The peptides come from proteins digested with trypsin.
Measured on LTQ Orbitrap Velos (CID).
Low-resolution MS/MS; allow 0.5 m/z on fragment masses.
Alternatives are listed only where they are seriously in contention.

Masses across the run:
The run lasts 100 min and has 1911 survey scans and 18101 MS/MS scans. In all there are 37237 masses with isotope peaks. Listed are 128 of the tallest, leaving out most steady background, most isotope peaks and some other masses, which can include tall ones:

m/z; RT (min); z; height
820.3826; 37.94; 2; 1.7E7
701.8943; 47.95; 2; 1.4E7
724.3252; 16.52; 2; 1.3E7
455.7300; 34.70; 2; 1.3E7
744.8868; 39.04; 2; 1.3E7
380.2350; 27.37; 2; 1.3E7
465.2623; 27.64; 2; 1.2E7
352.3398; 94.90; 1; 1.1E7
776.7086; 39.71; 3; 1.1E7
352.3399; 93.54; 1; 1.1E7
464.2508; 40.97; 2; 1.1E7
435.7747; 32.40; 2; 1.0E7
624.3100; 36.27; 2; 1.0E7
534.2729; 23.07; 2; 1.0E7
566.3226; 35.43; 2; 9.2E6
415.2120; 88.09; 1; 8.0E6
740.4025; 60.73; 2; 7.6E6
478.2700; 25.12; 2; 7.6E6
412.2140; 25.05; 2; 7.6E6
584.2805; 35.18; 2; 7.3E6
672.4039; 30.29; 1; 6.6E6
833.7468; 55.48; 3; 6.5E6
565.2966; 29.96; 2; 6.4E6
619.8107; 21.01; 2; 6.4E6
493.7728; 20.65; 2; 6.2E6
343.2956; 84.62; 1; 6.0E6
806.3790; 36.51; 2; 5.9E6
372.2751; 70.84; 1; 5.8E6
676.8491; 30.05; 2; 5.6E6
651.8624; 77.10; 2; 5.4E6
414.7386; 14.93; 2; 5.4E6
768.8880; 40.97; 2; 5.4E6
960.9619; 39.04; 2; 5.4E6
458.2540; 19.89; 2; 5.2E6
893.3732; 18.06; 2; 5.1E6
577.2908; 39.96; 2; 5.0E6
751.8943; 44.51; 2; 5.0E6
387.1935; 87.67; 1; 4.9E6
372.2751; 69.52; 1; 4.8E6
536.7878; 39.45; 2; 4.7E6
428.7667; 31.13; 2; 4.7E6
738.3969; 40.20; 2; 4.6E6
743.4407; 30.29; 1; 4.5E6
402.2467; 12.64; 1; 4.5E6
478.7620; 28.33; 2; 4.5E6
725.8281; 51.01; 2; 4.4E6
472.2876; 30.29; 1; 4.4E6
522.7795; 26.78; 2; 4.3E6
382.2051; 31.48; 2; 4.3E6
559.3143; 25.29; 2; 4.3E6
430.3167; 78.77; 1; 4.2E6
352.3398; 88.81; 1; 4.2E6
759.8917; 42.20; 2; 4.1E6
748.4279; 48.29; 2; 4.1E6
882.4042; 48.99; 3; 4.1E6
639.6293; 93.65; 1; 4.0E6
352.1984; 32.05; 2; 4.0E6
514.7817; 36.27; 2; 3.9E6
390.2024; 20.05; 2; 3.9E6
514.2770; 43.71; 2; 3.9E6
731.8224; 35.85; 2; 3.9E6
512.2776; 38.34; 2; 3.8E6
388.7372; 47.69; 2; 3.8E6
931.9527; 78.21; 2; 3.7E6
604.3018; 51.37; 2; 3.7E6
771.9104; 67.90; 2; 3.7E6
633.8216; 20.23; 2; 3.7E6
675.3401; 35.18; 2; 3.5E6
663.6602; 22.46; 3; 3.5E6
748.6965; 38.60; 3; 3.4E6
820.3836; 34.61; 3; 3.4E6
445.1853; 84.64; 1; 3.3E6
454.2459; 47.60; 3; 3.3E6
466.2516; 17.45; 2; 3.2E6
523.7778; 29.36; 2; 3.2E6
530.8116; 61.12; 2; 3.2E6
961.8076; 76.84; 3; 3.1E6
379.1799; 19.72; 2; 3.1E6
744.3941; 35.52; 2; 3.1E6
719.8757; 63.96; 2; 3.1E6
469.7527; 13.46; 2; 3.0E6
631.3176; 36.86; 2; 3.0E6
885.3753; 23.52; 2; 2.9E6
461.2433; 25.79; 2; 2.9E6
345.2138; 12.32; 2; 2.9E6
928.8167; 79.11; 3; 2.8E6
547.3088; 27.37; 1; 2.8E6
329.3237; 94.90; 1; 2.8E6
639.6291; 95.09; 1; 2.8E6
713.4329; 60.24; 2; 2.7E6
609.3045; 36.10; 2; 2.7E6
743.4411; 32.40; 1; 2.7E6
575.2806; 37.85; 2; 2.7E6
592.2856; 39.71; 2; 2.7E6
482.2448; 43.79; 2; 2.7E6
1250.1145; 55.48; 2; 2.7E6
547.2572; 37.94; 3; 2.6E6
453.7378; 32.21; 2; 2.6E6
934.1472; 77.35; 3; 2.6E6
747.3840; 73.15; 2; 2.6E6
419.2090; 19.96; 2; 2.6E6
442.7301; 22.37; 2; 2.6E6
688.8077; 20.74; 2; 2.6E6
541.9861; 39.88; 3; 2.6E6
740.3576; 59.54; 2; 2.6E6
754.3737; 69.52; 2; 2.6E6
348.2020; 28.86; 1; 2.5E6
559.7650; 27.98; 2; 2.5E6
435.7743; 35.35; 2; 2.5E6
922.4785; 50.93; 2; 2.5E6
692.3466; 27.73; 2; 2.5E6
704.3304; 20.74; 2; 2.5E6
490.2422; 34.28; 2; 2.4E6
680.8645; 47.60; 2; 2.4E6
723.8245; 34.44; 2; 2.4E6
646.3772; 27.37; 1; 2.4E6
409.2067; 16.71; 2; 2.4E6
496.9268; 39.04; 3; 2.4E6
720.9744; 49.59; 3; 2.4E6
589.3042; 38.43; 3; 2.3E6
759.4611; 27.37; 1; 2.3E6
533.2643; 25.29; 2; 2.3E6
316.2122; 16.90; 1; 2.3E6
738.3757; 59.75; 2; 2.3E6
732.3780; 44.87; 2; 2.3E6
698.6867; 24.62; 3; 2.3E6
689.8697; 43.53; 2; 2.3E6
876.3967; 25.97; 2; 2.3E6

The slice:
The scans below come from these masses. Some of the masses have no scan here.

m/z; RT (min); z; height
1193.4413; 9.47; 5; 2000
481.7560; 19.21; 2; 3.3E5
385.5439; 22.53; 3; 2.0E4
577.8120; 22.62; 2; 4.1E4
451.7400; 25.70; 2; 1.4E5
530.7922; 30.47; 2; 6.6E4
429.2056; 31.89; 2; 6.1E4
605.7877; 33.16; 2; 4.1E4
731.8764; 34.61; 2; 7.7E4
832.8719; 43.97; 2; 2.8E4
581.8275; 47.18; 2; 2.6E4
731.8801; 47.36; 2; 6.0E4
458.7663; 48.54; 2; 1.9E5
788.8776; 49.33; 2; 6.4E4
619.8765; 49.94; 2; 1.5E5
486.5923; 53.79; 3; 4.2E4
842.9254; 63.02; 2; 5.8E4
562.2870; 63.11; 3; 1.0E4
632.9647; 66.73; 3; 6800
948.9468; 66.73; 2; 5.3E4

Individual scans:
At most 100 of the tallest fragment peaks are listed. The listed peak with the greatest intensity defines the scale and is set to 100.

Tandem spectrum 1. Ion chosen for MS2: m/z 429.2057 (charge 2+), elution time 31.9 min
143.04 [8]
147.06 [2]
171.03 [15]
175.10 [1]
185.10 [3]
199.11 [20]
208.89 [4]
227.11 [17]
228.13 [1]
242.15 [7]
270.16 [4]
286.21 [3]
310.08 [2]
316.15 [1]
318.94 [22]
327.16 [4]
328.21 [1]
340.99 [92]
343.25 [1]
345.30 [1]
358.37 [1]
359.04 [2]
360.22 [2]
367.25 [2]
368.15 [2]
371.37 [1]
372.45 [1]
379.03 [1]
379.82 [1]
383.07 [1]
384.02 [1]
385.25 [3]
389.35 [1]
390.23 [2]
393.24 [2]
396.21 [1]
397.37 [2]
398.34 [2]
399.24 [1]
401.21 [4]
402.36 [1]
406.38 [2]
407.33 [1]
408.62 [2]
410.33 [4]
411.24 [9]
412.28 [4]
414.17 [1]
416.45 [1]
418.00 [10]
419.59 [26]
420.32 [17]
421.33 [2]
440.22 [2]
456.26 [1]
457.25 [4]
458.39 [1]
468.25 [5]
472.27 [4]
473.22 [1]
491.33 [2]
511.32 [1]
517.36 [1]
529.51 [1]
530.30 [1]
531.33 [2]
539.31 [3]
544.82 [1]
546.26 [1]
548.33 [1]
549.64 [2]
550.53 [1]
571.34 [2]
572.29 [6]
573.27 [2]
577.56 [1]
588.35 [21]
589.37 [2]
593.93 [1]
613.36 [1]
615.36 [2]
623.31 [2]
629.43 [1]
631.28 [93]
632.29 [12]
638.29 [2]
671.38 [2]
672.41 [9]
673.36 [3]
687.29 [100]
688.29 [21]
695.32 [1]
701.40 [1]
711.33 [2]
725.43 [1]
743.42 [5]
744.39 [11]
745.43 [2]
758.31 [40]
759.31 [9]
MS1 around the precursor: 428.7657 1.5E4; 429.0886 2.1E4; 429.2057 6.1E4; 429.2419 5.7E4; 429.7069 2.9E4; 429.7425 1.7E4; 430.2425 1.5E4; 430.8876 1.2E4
ID: VADDFYK
Conf.: 99%
Matched peaks: 687.29 (y5) | 758.31 (y6) | 688.29 (y5 M+1) | 420.32 (p-H2O++) | 171.03 (b2) | 759.31 (y6 M+1) | 143.04 (a2) | 572.29 (y4) | 401.21 (b4) | 457.25 (y3) | 286.21 (b3) | 147.06 (y1) | 573.27 (y4 M+1) | 458.39 (y3 M+1) | 402.36 (b4 M+1)

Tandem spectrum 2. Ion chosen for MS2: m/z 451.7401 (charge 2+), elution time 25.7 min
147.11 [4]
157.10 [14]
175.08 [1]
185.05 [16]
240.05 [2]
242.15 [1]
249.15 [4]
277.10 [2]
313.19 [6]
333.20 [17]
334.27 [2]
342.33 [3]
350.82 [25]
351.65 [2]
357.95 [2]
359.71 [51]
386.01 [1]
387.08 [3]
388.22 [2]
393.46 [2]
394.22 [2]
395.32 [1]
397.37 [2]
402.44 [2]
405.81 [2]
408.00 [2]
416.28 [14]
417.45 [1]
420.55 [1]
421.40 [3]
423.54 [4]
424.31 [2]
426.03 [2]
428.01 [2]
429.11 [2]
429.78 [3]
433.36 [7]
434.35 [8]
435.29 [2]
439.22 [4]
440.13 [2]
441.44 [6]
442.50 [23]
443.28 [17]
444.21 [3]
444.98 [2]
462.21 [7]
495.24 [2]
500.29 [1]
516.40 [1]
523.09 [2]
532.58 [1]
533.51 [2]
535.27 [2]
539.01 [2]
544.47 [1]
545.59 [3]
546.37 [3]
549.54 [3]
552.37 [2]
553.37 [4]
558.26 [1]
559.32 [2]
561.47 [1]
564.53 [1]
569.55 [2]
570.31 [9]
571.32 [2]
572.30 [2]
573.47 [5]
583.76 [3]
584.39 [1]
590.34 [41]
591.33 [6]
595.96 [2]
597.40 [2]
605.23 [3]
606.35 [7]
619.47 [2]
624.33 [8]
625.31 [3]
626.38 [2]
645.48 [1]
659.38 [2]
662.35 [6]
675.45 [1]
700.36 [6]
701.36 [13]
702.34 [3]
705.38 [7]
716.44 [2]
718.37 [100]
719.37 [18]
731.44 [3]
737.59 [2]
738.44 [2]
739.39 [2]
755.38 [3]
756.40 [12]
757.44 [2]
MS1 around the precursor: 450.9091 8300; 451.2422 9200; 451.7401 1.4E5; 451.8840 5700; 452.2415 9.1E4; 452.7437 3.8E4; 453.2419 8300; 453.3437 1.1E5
ID: ALQQEWK
Conf.: 99%
Matched peaks: 718.37 (y5) | 359.71 (y5++) | 590.34 (y4) | 350.82 (y5-H2O++) | 719.37 (y5 M+1) | 333.20 (y2) | 185.05 (b2) | 157.10 (a2) | 416.28 (y6++) | 701.36 (y5-NH3) | 756.40 (b6) | 570.31 (b5) | 462.21 (y3) | 313.19 (b3) | 700.36 (y5-H2O) | 591.33 (y4 M+1) | 147.11 (y1) | 553.37 (b5-NH3) | 702.34 (y5-NH3 M+1) | 571.32 (b5 M+1) | 739.39 (b6-NH3) | 757.44 (b6 M+1)

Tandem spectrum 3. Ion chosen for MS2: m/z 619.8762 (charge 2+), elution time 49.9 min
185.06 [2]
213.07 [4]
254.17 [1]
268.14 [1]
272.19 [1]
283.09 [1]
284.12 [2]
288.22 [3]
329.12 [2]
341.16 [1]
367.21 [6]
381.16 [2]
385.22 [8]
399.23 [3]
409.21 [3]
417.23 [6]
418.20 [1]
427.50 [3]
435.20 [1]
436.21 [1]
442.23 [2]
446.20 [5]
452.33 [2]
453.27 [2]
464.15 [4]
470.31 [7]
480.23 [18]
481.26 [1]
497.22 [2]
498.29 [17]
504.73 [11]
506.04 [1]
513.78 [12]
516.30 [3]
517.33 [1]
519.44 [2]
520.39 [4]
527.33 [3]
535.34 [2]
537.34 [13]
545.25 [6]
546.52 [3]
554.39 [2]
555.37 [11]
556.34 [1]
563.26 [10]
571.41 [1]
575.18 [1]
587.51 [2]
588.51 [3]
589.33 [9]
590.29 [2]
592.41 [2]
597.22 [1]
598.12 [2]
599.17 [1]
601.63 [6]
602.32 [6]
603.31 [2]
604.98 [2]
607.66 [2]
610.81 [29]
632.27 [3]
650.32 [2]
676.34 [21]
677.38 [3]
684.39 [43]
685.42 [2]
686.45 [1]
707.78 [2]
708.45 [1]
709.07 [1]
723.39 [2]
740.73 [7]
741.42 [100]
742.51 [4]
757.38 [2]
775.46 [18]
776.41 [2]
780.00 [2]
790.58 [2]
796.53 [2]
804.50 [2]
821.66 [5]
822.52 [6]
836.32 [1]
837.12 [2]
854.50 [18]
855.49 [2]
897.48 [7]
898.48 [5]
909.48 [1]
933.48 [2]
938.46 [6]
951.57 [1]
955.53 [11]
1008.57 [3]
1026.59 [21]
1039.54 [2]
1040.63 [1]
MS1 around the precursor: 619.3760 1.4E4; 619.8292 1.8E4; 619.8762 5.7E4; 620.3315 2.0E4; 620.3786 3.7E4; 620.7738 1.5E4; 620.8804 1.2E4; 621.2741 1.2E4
ID: IVATLGPAVELR
Conf.: 99%
Matched peaks: 741.42 (y7) | 684.39 (y6) | 610.81 (p-H2O++) | 1026.59 (y10) | 480.23 (b5-H2O) | 854.50 (y8) | 498.29 (b5) | 537.34 (b6-H2O) | 513.78 (y10++) | 955.53 (y9) | 504.73 (y10-H2O++) | 555.37 (b6) | 563.26 (y11++) | 385.22 (b4) | 470.31 (a5) | 938.46 (y9-NH3) | 367.21 (b4-H2O) | 822.52 (b9) | 417.23 (y3) | 742.51 (y7 M+1) | 213.07 (b2) | 399.23 (y3-H2O) | 516.30 (y4) | 527.33 (a6) | 288.22 (y2) | 1008.57 (y10-H2O) | 804.50 (b9-H2O) | 284.12 (b3) | 855.49 (y8 M+1) | 685.42 (y6 M+1) | 481.26 (b5-H2O M+1) | 418.20 (y3 M+1) | 556.34 (b6 M+1)

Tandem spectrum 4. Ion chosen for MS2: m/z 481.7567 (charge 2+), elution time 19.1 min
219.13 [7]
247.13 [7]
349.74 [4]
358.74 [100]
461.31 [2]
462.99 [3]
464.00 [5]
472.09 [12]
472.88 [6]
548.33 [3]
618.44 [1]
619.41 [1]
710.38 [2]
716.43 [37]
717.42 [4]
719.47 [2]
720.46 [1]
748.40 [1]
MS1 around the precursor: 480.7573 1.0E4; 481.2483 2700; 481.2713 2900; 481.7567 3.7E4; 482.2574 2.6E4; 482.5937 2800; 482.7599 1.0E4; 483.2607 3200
ID: FVPASGAASR
Conf.: 85%
Matched peaks: 358.74 (y8++) | 716.43 (y8) | 247.13 (b2) | 219.13 (a2) | 349.74 (y8-H2O++) | 717.42 (y8 M+1) | 548.33 (y6)

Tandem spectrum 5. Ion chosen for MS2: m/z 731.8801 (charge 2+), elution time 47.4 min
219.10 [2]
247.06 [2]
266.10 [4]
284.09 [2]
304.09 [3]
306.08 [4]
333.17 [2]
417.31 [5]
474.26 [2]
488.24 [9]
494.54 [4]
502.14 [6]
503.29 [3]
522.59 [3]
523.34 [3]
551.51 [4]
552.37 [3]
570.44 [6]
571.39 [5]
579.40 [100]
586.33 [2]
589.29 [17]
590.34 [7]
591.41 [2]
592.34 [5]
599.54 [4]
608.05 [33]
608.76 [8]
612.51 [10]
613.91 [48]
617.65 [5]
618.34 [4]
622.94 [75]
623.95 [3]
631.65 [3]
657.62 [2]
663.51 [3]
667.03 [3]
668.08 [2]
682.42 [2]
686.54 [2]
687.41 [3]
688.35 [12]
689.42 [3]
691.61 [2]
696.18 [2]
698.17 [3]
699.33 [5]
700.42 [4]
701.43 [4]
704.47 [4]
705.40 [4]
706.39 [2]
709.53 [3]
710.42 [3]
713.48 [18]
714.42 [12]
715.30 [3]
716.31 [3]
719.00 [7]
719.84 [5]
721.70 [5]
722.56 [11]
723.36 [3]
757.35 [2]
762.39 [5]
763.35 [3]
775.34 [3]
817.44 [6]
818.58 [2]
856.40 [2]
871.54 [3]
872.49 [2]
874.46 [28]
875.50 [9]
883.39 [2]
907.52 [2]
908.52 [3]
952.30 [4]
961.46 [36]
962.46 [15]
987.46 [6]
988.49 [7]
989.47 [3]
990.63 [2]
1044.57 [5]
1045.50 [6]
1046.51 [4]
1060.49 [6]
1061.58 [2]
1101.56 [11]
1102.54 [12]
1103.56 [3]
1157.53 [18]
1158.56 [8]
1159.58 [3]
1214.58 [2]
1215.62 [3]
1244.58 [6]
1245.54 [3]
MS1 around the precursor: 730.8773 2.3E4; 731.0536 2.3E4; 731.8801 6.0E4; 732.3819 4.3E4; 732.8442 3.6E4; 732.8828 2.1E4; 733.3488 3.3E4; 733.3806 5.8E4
ID: FASPVSGEVTAIER
Conf.: 99%
Matched peaks: 579.40 (y11++) | 622.94 (y12++) | 613.91 (y12-H2O++) | 961.46 (y9) | 874.46 (y8) | 1157.53 (y11) | 589.29 (b6 or y5) | 962.46 (y9 M+1) | 688.35 (y6) | 722.56 (p-H2O++) | 875.50 (y8 M+1) | 488.24 (y4) | 1158.56 (y11 M+1) | 817.44 (y7) | 1244.58 (y12) | 502.14 (b5) | 1060.49 (y10) | 417.31 (y3) | 1046.51 (b11) | 618.34 (a7) | 306.08 (b3) | 689.42 (y6 M+1) | 1159.58 (b12) | 304.09 (y2) | 775.34 (b8) | 1245.54 (y12 M+1) | 757.35 (b8-H2O) | 474.26 (a5) | 1061.58 (y10 M+1) | 219.10 (b2) | 818.58 (y7 M+1)

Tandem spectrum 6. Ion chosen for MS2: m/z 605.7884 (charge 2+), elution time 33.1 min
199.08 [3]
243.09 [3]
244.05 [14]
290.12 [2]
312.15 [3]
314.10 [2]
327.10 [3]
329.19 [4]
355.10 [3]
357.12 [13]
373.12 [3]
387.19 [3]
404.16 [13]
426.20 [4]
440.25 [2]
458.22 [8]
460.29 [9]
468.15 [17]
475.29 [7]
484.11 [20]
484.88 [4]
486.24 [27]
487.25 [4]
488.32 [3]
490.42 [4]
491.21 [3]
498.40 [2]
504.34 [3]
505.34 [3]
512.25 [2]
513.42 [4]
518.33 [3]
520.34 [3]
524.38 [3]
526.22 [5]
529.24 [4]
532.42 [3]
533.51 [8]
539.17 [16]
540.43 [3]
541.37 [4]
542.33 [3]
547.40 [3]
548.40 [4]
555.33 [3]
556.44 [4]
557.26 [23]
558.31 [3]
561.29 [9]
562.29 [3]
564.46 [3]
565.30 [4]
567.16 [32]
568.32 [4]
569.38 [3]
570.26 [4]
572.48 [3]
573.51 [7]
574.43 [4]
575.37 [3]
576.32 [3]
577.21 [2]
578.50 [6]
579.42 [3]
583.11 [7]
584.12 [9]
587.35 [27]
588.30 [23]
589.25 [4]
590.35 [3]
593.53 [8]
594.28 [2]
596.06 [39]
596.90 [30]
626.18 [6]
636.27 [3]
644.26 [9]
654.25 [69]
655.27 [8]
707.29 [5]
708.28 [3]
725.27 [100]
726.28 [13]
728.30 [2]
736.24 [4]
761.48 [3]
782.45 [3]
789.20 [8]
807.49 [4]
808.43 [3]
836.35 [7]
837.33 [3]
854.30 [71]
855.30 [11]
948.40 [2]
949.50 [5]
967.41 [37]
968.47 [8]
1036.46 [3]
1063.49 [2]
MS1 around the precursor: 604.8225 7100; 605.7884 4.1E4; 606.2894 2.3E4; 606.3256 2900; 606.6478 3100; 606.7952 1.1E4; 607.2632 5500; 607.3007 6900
ID: SGVLEASYNDR
Conf.: 99%
Matched peaks: 725.27 (y6) | 854.30 (y7) | 654.25 (y5) | 967.41 (y8) | 567.16 (y4) | 486.24 (b5) | 557.26 (b6) | 484.11 (y8++) | 468.15 (b5-H2O) | 539.17 (b6-H2O) | 244.05 (b3) | 404.16 (y3) | 726.28 (y6 M+1) | 357.12 (b4) | 855.30 (y7 M+1) | 644.26 (b7) | 968.47 (y8 M+1) | 655.27 (y5 M+1) | 836.35 (y7-H2O) | 707.29 (y6-H2O) | 329.19 (a4) | 568.32 (y4 M+1) | 487.25 (b5 M+1) | 1036.46 (b10) | 636.27 (y5-H2O) | 558.31 (b6 M+1) | 290.12 (y2)

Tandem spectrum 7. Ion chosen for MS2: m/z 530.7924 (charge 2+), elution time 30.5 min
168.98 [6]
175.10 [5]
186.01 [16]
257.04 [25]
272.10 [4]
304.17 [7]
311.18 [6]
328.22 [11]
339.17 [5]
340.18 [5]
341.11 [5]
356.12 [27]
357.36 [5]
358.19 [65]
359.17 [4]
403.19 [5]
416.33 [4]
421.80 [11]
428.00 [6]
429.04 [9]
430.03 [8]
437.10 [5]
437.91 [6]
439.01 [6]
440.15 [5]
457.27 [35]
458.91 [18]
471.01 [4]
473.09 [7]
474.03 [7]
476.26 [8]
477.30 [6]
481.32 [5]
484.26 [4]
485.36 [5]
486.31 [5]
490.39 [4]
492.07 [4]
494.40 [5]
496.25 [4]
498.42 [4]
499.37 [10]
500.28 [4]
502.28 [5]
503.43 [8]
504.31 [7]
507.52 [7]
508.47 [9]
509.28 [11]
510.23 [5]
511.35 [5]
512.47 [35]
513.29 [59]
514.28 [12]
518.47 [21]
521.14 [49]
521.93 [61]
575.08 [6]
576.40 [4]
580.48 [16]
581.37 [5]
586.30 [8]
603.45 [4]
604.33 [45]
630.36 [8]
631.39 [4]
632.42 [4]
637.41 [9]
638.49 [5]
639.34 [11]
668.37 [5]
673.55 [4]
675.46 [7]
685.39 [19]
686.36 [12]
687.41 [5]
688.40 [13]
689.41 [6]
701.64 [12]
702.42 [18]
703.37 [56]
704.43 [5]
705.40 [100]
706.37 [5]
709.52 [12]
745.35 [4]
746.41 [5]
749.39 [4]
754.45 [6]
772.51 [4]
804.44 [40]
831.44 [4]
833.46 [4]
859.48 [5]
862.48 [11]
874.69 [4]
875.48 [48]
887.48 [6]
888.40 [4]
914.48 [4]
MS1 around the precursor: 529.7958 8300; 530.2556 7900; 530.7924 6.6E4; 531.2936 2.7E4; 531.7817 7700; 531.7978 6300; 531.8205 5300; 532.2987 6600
ID: GQAVTFVPNK
Conf.: 99%
Matched peaks: 705.40 (y6) | 358.19 (y3) | 521.93 (p-H2O++) | 703.37 (b7) | 875.48 (y8) | 604.33 (y5) | 804.44 (y7) | 457.27 (y4 or b5) | 356.12 (b4) | 257.04 (b3) | 685.39 (b7-H2O) | 186.01 (b2) | 688.40 (y6-NH3) | 328.22 (a4) | 168.98 (b2-NH3) | 689.41 (y6-NH3 M+1) | 339.17 (b4-NH3) | 706.37 (y6 M+1) | 704.43 (b7 M+1) | 359.17 (y3 M+1) | 914.48 (b9)

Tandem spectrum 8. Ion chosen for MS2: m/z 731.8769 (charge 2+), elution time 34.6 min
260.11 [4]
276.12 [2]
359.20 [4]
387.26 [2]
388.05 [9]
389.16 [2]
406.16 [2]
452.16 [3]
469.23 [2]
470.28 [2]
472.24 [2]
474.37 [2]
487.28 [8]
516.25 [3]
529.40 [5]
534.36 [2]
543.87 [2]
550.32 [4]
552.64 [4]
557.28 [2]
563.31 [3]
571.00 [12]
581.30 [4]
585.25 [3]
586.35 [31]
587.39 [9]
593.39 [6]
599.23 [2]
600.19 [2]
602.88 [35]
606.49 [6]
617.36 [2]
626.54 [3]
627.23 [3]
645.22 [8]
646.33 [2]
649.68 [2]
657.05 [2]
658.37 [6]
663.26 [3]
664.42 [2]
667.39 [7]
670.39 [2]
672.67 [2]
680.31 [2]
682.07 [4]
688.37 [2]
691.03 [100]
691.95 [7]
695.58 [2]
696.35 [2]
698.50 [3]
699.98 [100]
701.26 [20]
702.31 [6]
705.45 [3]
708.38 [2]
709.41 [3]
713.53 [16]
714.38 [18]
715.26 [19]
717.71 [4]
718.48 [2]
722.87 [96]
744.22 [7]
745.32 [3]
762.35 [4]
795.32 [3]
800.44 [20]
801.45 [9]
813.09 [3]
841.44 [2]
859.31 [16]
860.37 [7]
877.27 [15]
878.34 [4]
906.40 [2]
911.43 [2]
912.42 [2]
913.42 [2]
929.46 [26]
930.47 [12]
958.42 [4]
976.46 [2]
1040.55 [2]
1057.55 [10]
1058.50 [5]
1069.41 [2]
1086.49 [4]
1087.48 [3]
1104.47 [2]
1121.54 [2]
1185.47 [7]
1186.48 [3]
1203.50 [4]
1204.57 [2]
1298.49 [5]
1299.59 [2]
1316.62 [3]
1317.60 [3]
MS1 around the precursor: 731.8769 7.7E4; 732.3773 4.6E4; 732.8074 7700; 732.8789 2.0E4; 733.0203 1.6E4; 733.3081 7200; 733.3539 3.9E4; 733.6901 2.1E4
ID: EEM(ox)KEVDVQVLK
Conf.: 99%
Matched peaks: 722.87 (p-H2O++) | 602.88 (y10++) | 586.35 (y5) | 929.46 (y8) | 800.44 (y7) | 701.26 (y6) | 859.31 (b7-H2O) | 877.27 (b7) | 930.47 (y8 M+1) | 1057.55 (y9) | 587.39 (y5 M+1) | 801.45 (y7 M+1) | 388.05 (b3-H2O) | 645.22 (b5-H2O) | 487.28 (y4) | 1185.47 (b10-H2O) | 667.39 (y11++) | 744.22 (b6-H2O) | 702.31 (y6 M+1) | 1058.50 (y9 M+1) | 1298.49 (b11-H2O) | 260.11 (y2) | 1203.50 (b10) | 1086.49 (b9-H2O) | 958.42 (b8-H2O) | 878.34 (b7 M+1) | 359.20 (y3) | 762.35 (b6) | 663.26 (b5) | 516.25 (b4-H2O) | 470.28 (y4-NH3) | 911.43 (y8-H2O) | 646.33 (b5-H2O M+1) | 1104.47 (b9) | 664.42 (b5 M+1) | 389.16 (b3-H2O M+1)

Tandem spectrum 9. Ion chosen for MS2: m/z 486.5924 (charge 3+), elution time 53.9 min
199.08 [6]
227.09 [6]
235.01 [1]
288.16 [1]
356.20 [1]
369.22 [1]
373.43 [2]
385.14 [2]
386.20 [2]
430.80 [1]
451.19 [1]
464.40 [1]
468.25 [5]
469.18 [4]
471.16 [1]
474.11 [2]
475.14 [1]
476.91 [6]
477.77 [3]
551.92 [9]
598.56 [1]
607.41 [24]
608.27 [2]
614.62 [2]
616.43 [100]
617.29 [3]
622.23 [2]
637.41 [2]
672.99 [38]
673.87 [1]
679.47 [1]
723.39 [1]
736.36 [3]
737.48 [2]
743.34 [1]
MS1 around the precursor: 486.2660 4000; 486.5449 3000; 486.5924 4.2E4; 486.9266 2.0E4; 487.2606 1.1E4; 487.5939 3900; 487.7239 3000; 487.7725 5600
ID: ILELEHDSLFNK
Conf.: 99%
Matched peaks: 616.43 (y10++) | 672.99 (y11++) | 607.41 (y10-H2O++) | 551.92 (y9++) | 199.08 (a2) | 227.09 (b2)

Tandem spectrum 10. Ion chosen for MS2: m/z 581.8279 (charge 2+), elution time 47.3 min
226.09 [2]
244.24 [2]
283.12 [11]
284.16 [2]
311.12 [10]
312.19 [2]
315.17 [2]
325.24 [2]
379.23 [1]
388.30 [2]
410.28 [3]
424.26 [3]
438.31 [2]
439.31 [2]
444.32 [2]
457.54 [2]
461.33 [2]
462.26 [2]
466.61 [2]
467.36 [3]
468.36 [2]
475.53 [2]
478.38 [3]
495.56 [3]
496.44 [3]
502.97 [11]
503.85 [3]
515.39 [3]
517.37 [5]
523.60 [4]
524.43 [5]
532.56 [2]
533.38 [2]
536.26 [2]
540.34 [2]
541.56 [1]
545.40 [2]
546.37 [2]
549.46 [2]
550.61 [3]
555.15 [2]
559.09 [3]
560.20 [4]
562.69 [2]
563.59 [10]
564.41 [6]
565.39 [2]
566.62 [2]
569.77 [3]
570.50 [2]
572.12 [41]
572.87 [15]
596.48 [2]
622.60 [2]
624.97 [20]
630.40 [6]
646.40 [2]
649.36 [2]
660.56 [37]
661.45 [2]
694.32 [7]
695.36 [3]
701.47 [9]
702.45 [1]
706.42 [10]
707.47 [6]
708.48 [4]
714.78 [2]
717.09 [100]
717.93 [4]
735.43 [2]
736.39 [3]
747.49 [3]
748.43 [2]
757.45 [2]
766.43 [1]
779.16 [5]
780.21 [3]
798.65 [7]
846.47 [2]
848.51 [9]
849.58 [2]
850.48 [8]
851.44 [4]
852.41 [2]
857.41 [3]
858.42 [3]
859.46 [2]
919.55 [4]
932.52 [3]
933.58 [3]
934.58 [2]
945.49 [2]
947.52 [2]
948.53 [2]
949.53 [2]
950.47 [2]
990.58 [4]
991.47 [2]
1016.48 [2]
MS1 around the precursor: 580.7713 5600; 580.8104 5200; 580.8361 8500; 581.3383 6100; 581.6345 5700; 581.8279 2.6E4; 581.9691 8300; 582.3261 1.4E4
ID: ATAAFALEAVAK
Conf.: 90%
Matched peaks: 848.51 (y8) | 701.47 (y7) | 630.40 (y6) | 517.37 (y5) | 990.58 (y10) | 919.55 (y9) | 849.58 (y8 M+1) | 846.47 (b9) | 533.38 (b6) | 444.32 (b5-H2O) | 991.47 (y10 M+1) | 646.40 (b7) | 945.49 (b10) | 462.26 (b5) | 702.45 (y7 M+1)

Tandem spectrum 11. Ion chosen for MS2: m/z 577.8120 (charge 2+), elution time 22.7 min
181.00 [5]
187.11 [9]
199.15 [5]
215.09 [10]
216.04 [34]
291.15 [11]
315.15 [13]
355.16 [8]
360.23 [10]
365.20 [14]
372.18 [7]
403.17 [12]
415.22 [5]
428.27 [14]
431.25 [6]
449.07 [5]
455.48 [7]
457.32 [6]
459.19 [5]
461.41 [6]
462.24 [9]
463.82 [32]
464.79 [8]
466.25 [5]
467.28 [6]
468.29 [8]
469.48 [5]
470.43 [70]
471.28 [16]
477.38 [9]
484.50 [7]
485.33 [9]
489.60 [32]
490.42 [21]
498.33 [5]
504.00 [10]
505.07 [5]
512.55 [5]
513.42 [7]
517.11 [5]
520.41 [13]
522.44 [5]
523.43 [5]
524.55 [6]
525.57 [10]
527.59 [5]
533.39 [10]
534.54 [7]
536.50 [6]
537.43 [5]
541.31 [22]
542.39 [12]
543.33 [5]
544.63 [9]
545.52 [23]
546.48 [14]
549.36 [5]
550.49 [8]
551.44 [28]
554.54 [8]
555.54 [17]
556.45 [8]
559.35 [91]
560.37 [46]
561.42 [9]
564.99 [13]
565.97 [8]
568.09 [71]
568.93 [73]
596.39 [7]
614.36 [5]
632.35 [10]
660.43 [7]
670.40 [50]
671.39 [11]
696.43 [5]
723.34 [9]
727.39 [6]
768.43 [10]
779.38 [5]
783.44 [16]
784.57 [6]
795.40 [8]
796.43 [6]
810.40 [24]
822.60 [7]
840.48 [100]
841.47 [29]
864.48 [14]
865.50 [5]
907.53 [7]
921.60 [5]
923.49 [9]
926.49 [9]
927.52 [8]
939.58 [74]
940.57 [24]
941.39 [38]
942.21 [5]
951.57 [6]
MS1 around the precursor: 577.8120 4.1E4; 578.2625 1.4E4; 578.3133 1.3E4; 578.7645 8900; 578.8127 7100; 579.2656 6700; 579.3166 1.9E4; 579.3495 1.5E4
ID: SQVGIEIHSGK
Conf.: 99%
Matched peaks: 840.48 (y8) | 939.58 (y9) | 568.93 (p-H2O++) | 470.43 (y9++) | 670.40 (y6) | 216.04 (b2) | 841.47 (y8 M+1) | 940.57 (y9 M+1) | 541.31 (y5) | 783.44 (y7) | 428.27 (y4) | 864.48 (b8) | 315.15 (b3) | 291.15 (y3) | 671.39 (y6 M+1) | 485.33 (b5) | 923.49 (a9) | 187.11 (y2-NH3) | 355.16 (b4-NH3) | 468.29 (b5-NH3) | 596.39 (b6-H2O) | 372.18 (b4) | 467.28 (b5-H2O) | 784.57 (y7 M+1) | 727.39 (b7) | 457.32 (a5) | 951.57 (b9) | 199.15 (b2-NH3) | 921.60 (y9-H2O) | 865.50 (b8 M+1) | 614.36 (b6)

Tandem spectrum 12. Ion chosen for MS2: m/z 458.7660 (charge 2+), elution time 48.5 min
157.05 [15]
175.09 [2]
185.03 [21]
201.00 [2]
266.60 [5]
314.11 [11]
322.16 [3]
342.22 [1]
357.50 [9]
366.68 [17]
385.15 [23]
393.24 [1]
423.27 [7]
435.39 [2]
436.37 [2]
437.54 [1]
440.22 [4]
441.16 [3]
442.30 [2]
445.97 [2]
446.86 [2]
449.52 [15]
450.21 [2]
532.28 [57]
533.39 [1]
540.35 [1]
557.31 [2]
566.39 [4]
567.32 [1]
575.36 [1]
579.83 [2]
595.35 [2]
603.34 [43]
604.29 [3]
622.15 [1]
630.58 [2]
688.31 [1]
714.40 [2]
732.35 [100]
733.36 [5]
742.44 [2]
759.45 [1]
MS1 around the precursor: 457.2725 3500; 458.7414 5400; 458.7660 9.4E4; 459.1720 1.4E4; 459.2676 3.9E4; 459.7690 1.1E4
ID: unidentified

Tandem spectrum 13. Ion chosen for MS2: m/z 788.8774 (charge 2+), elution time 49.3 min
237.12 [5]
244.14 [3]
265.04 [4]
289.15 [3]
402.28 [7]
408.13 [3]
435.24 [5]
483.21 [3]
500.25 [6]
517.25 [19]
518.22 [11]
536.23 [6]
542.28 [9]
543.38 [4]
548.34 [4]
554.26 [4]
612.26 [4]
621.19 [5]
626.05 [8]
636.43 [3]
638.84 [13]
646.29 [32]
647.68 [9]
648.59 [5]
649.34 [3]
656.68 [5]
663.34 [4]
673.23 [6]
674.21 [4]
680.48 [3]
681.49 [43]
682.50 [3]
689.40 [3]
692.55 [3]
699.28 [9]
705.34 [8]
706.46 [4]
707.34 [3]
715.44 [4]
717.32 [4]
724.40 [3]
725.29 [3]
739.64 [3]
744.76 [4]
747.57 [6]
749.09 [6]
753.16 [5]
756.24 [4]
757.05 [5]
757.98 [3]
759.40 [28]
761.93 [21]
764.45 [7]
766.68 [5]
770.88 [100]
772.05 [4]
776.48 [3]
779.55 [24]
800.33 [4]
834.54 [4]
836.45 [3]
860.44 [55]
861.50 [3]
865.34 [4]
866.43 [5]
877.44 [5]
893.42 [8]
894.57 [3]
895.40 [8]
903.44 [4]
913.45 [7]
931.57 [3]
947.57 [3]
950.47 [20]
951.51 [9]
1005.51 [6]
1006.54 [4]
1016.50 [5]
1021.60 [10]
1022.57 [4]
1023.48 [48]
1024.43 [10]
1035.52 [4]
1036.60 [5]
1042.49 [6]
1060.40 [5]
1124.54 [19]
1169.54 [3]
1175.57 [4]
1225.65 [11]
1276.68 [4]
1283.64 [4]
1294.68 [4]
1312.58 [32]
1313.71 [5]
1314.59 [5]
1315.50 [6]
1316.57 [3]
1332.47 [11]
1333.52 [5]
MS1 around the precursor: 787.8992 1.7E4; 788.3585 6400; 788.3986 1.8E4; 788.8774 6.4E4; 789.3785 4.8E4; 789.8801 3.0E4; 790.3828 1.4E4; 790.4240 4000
ID: TYSTTYTLEDLNR
Conf.: 99%
Matched peaks: 860.44 (y7) | 1023.48 (y8) | 1312.58 (y11) | 646.29 (y5) | 759.40 (y6) | 1124.54 (y9) | 517.25 (y4) | 1225.65 (y10) | 1024.43 (y8 M+1) | 699.28 (b6-H2O) | 913.45 (b8-H2O) | 402.28 (y3) | 1042.49 (b9-H2O) | 1005.51 (y8-H2O) | 536.23 (b5-H2O) | 500.25 (y4-NH3) | 237.12 (a2) | 435.24 (b4-H2O) | 1313.71 (y11 M+1) | 1060.40 (b9) | 265.04 (b2) | 554.26 (b5) | 1294.68 (y11-H2O) | 717.32 (b6) | 903.44 (a8) | 800.33 (b7-H2O) | 1175.57 (b10) | 861.50 (y7 M+1) | 931.57 (b8) | 289.15 (y2)

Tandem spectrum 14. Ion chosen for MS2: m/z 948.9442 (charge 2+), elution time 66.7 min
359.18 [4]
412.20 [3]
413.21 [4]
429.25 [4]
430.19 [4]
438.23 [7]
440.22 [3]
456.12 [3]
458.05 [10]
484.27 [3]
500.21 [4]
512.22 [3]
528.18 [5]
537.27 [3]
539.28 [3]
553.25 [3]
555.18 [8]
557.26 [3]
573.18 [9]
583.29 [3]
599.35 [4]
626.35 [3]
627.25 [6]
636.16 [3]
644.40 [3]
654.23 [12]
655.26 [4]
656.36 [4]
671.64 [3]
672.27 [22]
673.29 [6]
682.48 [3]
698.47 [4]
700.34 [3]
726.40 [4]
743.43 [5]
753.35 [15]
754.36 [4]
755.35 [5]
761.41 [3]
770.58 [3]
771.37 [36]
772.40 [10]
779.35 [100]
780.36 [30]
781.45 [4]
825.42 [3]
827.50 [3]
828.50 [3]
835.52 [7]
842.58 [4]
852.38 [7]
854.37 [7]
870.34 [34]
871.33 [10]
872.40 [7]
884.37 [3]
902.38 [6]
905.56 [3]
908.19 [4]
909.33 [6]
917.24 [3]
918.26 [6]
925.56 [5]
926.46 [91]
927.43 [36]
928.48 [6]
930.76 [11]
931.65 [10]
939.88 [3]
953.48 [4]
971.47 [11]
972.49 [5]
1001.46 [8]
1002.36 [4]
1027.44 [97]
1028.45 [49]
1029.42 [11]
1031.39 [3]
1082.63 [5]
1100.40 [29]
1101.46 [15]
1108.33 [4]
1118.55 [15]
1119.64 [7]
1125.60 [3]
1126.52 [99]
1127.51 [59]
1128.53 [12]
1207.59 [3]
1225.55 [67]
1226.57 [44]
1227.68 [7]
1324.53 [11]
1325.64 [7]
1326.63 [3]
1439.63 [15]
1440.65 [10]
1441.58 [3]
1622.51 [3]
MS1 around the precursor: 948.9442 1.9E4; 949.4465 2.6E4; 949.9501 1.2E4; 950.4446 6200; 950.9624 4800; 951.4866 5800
ID: AGDDVDVVVTFPEDYGAK
Conf.: 99%
Matched peaks: 779.35 (y7) | 1126.52 (y10) | 1027.44 (y9) | 926.46 (y8) | 1225.55 (y11) | 1127.51 (y10 M+1) | 1028.45 (y9 M+1) | 1226.57 (y11 M+1) | 927.43 (y8 M+1) | 771.37 (b8) | 870.34 (b9) | 780.36 (y7 M+1) | 1100.40 (b11-H2O) | 672.27 (b7) | 1439.63 (y13) | 1118.55 (b11) | 753.35 (b8-H2O) | 1101.46 (b11-H2O M+1) | 654.23 (b7-H2O) | 971.47 (b10) | 1324.53 (y12) | 871.33 (b9 M+1) | 772.40 (b8 M+1) | 1440.65 (y13 M+1) | 458.05 (b5) | 573.18 (b6) | 555.18 (b6-H2O) | 852.38 (b9-H2O) | 1325.64 (y12 M+1) | 438.23 (y4) | 1119.64 (b11 M+1) | 673.29 (b7 M+1) | 743.43 (a8) | 972.49 (b10 M+1) | 359.18 (b4) | 953.48 (b10-H2O) | 553.25 (y5) | 440.22 (b5-H2O) | 1207.59 (y11-H2O)

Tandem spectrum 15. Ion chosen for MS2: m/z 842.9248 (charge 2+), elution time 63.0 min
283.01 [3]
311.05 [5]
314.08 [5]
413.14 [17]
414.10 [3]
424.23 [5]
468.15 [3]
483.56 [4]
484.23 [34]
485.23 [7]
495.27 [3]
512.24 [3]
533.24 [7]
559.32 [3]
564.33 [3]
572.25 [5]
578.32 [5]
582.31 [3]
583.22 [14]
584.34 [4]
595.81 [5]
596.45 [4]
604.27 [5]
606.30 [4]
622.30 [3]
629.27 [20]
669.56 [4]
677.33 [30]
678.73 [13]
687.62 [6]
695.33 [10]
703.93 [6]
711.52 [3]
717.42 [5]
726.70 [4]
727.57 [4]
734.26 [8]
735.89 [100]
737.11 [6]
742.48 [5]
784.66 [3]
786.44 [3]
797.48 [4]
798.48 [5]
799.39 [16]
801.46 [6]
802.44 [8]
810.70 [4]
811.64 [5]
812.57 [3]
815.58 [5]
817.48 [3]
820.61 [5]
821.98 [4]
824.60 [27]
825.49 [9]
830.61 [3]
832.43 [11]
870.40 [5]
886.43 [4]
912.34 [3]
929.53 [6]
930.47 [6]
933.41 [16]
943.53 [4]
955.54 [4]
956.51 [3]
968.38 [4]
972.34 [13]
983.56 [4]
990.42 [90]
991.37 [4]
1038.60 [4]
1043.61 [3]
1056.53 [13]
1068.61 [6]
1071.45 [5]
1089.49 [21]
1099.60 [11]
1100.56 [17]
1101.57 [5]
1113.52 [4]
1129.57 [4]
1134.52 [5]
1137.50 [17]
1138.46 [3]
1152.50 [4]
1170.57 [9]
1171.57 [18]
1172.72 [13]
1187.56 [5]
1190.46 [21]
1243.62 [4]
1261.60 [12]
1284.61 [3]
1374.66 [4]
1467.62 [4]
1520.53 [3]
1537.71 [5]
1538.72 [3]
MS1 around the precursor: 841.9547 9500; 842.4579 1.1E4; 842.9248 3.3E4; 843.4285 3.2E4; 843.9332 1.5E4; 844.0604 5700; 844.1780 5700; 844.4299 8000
ID: FYIATVGTDLADAEAK
Conf.: 99%
Matched peaks: 990.42 (y10) | 677.33 (b6-H2O) | 1190.46 (y12) | 1089.49 (y11) | 933.41 (y9) | 972.34 (y10-H2O) | 1261.60 (y13) | 832.43 (y8) | 695.33 (b6) | 734.26 (b7-H2O) | 533.24 (y5) | 578.32 (b5-H2O) | 604.27 (y6) | 1134.52 (b11-H2O) | 424.23 (b3) | 717.42 (y7) | 1071.45 (y11-H2O) | 1537.71 (y15) | 311.05 (b2) | 1467.62 (b14) | 991.37 (y10 M+1) | 968.38 (b9) | 1374.66 (y14) | 1243.62 (y13-H2O) | 1152.50 (b11) | 1538.72 (b15) | 283.01 (a2) | 495.27 (b4)

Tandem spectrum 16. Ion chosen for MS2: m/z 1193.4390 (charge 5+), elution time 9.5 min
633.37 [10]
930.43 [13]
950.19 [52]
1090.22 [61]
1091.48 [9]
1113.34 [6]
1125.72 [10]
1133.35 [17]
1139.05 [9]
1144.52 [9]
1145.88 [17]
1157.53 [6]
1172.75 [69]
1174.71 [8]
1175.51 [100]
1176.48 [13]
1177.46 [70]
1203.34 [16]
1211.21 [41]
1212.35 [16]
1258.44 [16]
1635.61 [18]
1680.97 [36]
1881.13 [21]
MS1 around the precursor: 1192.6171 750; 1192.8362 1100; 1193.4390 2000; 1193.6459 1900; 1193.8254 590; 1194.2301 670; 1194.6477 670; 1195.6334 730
ID: unidentified

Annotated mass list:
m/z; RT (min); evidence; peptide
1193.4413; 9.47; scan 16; unknown
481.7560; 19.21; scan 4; FVPASGAASR
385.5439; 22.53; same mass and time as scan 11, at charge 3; SQVGIEIHSGK
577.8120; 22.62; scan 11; SQVGIEIHSGK
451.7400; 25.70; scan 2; ALQQEWK
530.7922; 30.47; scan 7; GQAVTFVPNK
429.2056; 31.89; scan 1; VADDFYK
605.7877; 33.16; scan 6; SGVLEASYNDR
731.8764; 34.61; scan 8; EEM(ox)KEVDVQVLK
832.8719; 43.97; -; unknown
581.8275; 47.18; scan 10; ATAAFALEAVAK
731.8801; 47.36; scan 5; FASPVSGEVTAIER
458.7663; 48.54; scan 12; unknown
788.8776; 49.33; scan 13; TYSTTYTLEDLNR
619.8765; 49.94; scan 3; IVATLGPAVELR
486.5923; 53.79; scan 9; ILELEHDSLFNK
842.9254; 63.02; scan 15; FYIATVGTDLADAEAK
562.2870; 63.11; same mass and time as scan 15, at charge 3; FYIATVGTDLADAEAK
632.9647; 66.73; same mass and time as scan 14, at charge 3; AGDDVDVVVTFPEDYGAK
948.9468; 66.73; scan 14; AGDDVDVVVTFPEDYGAK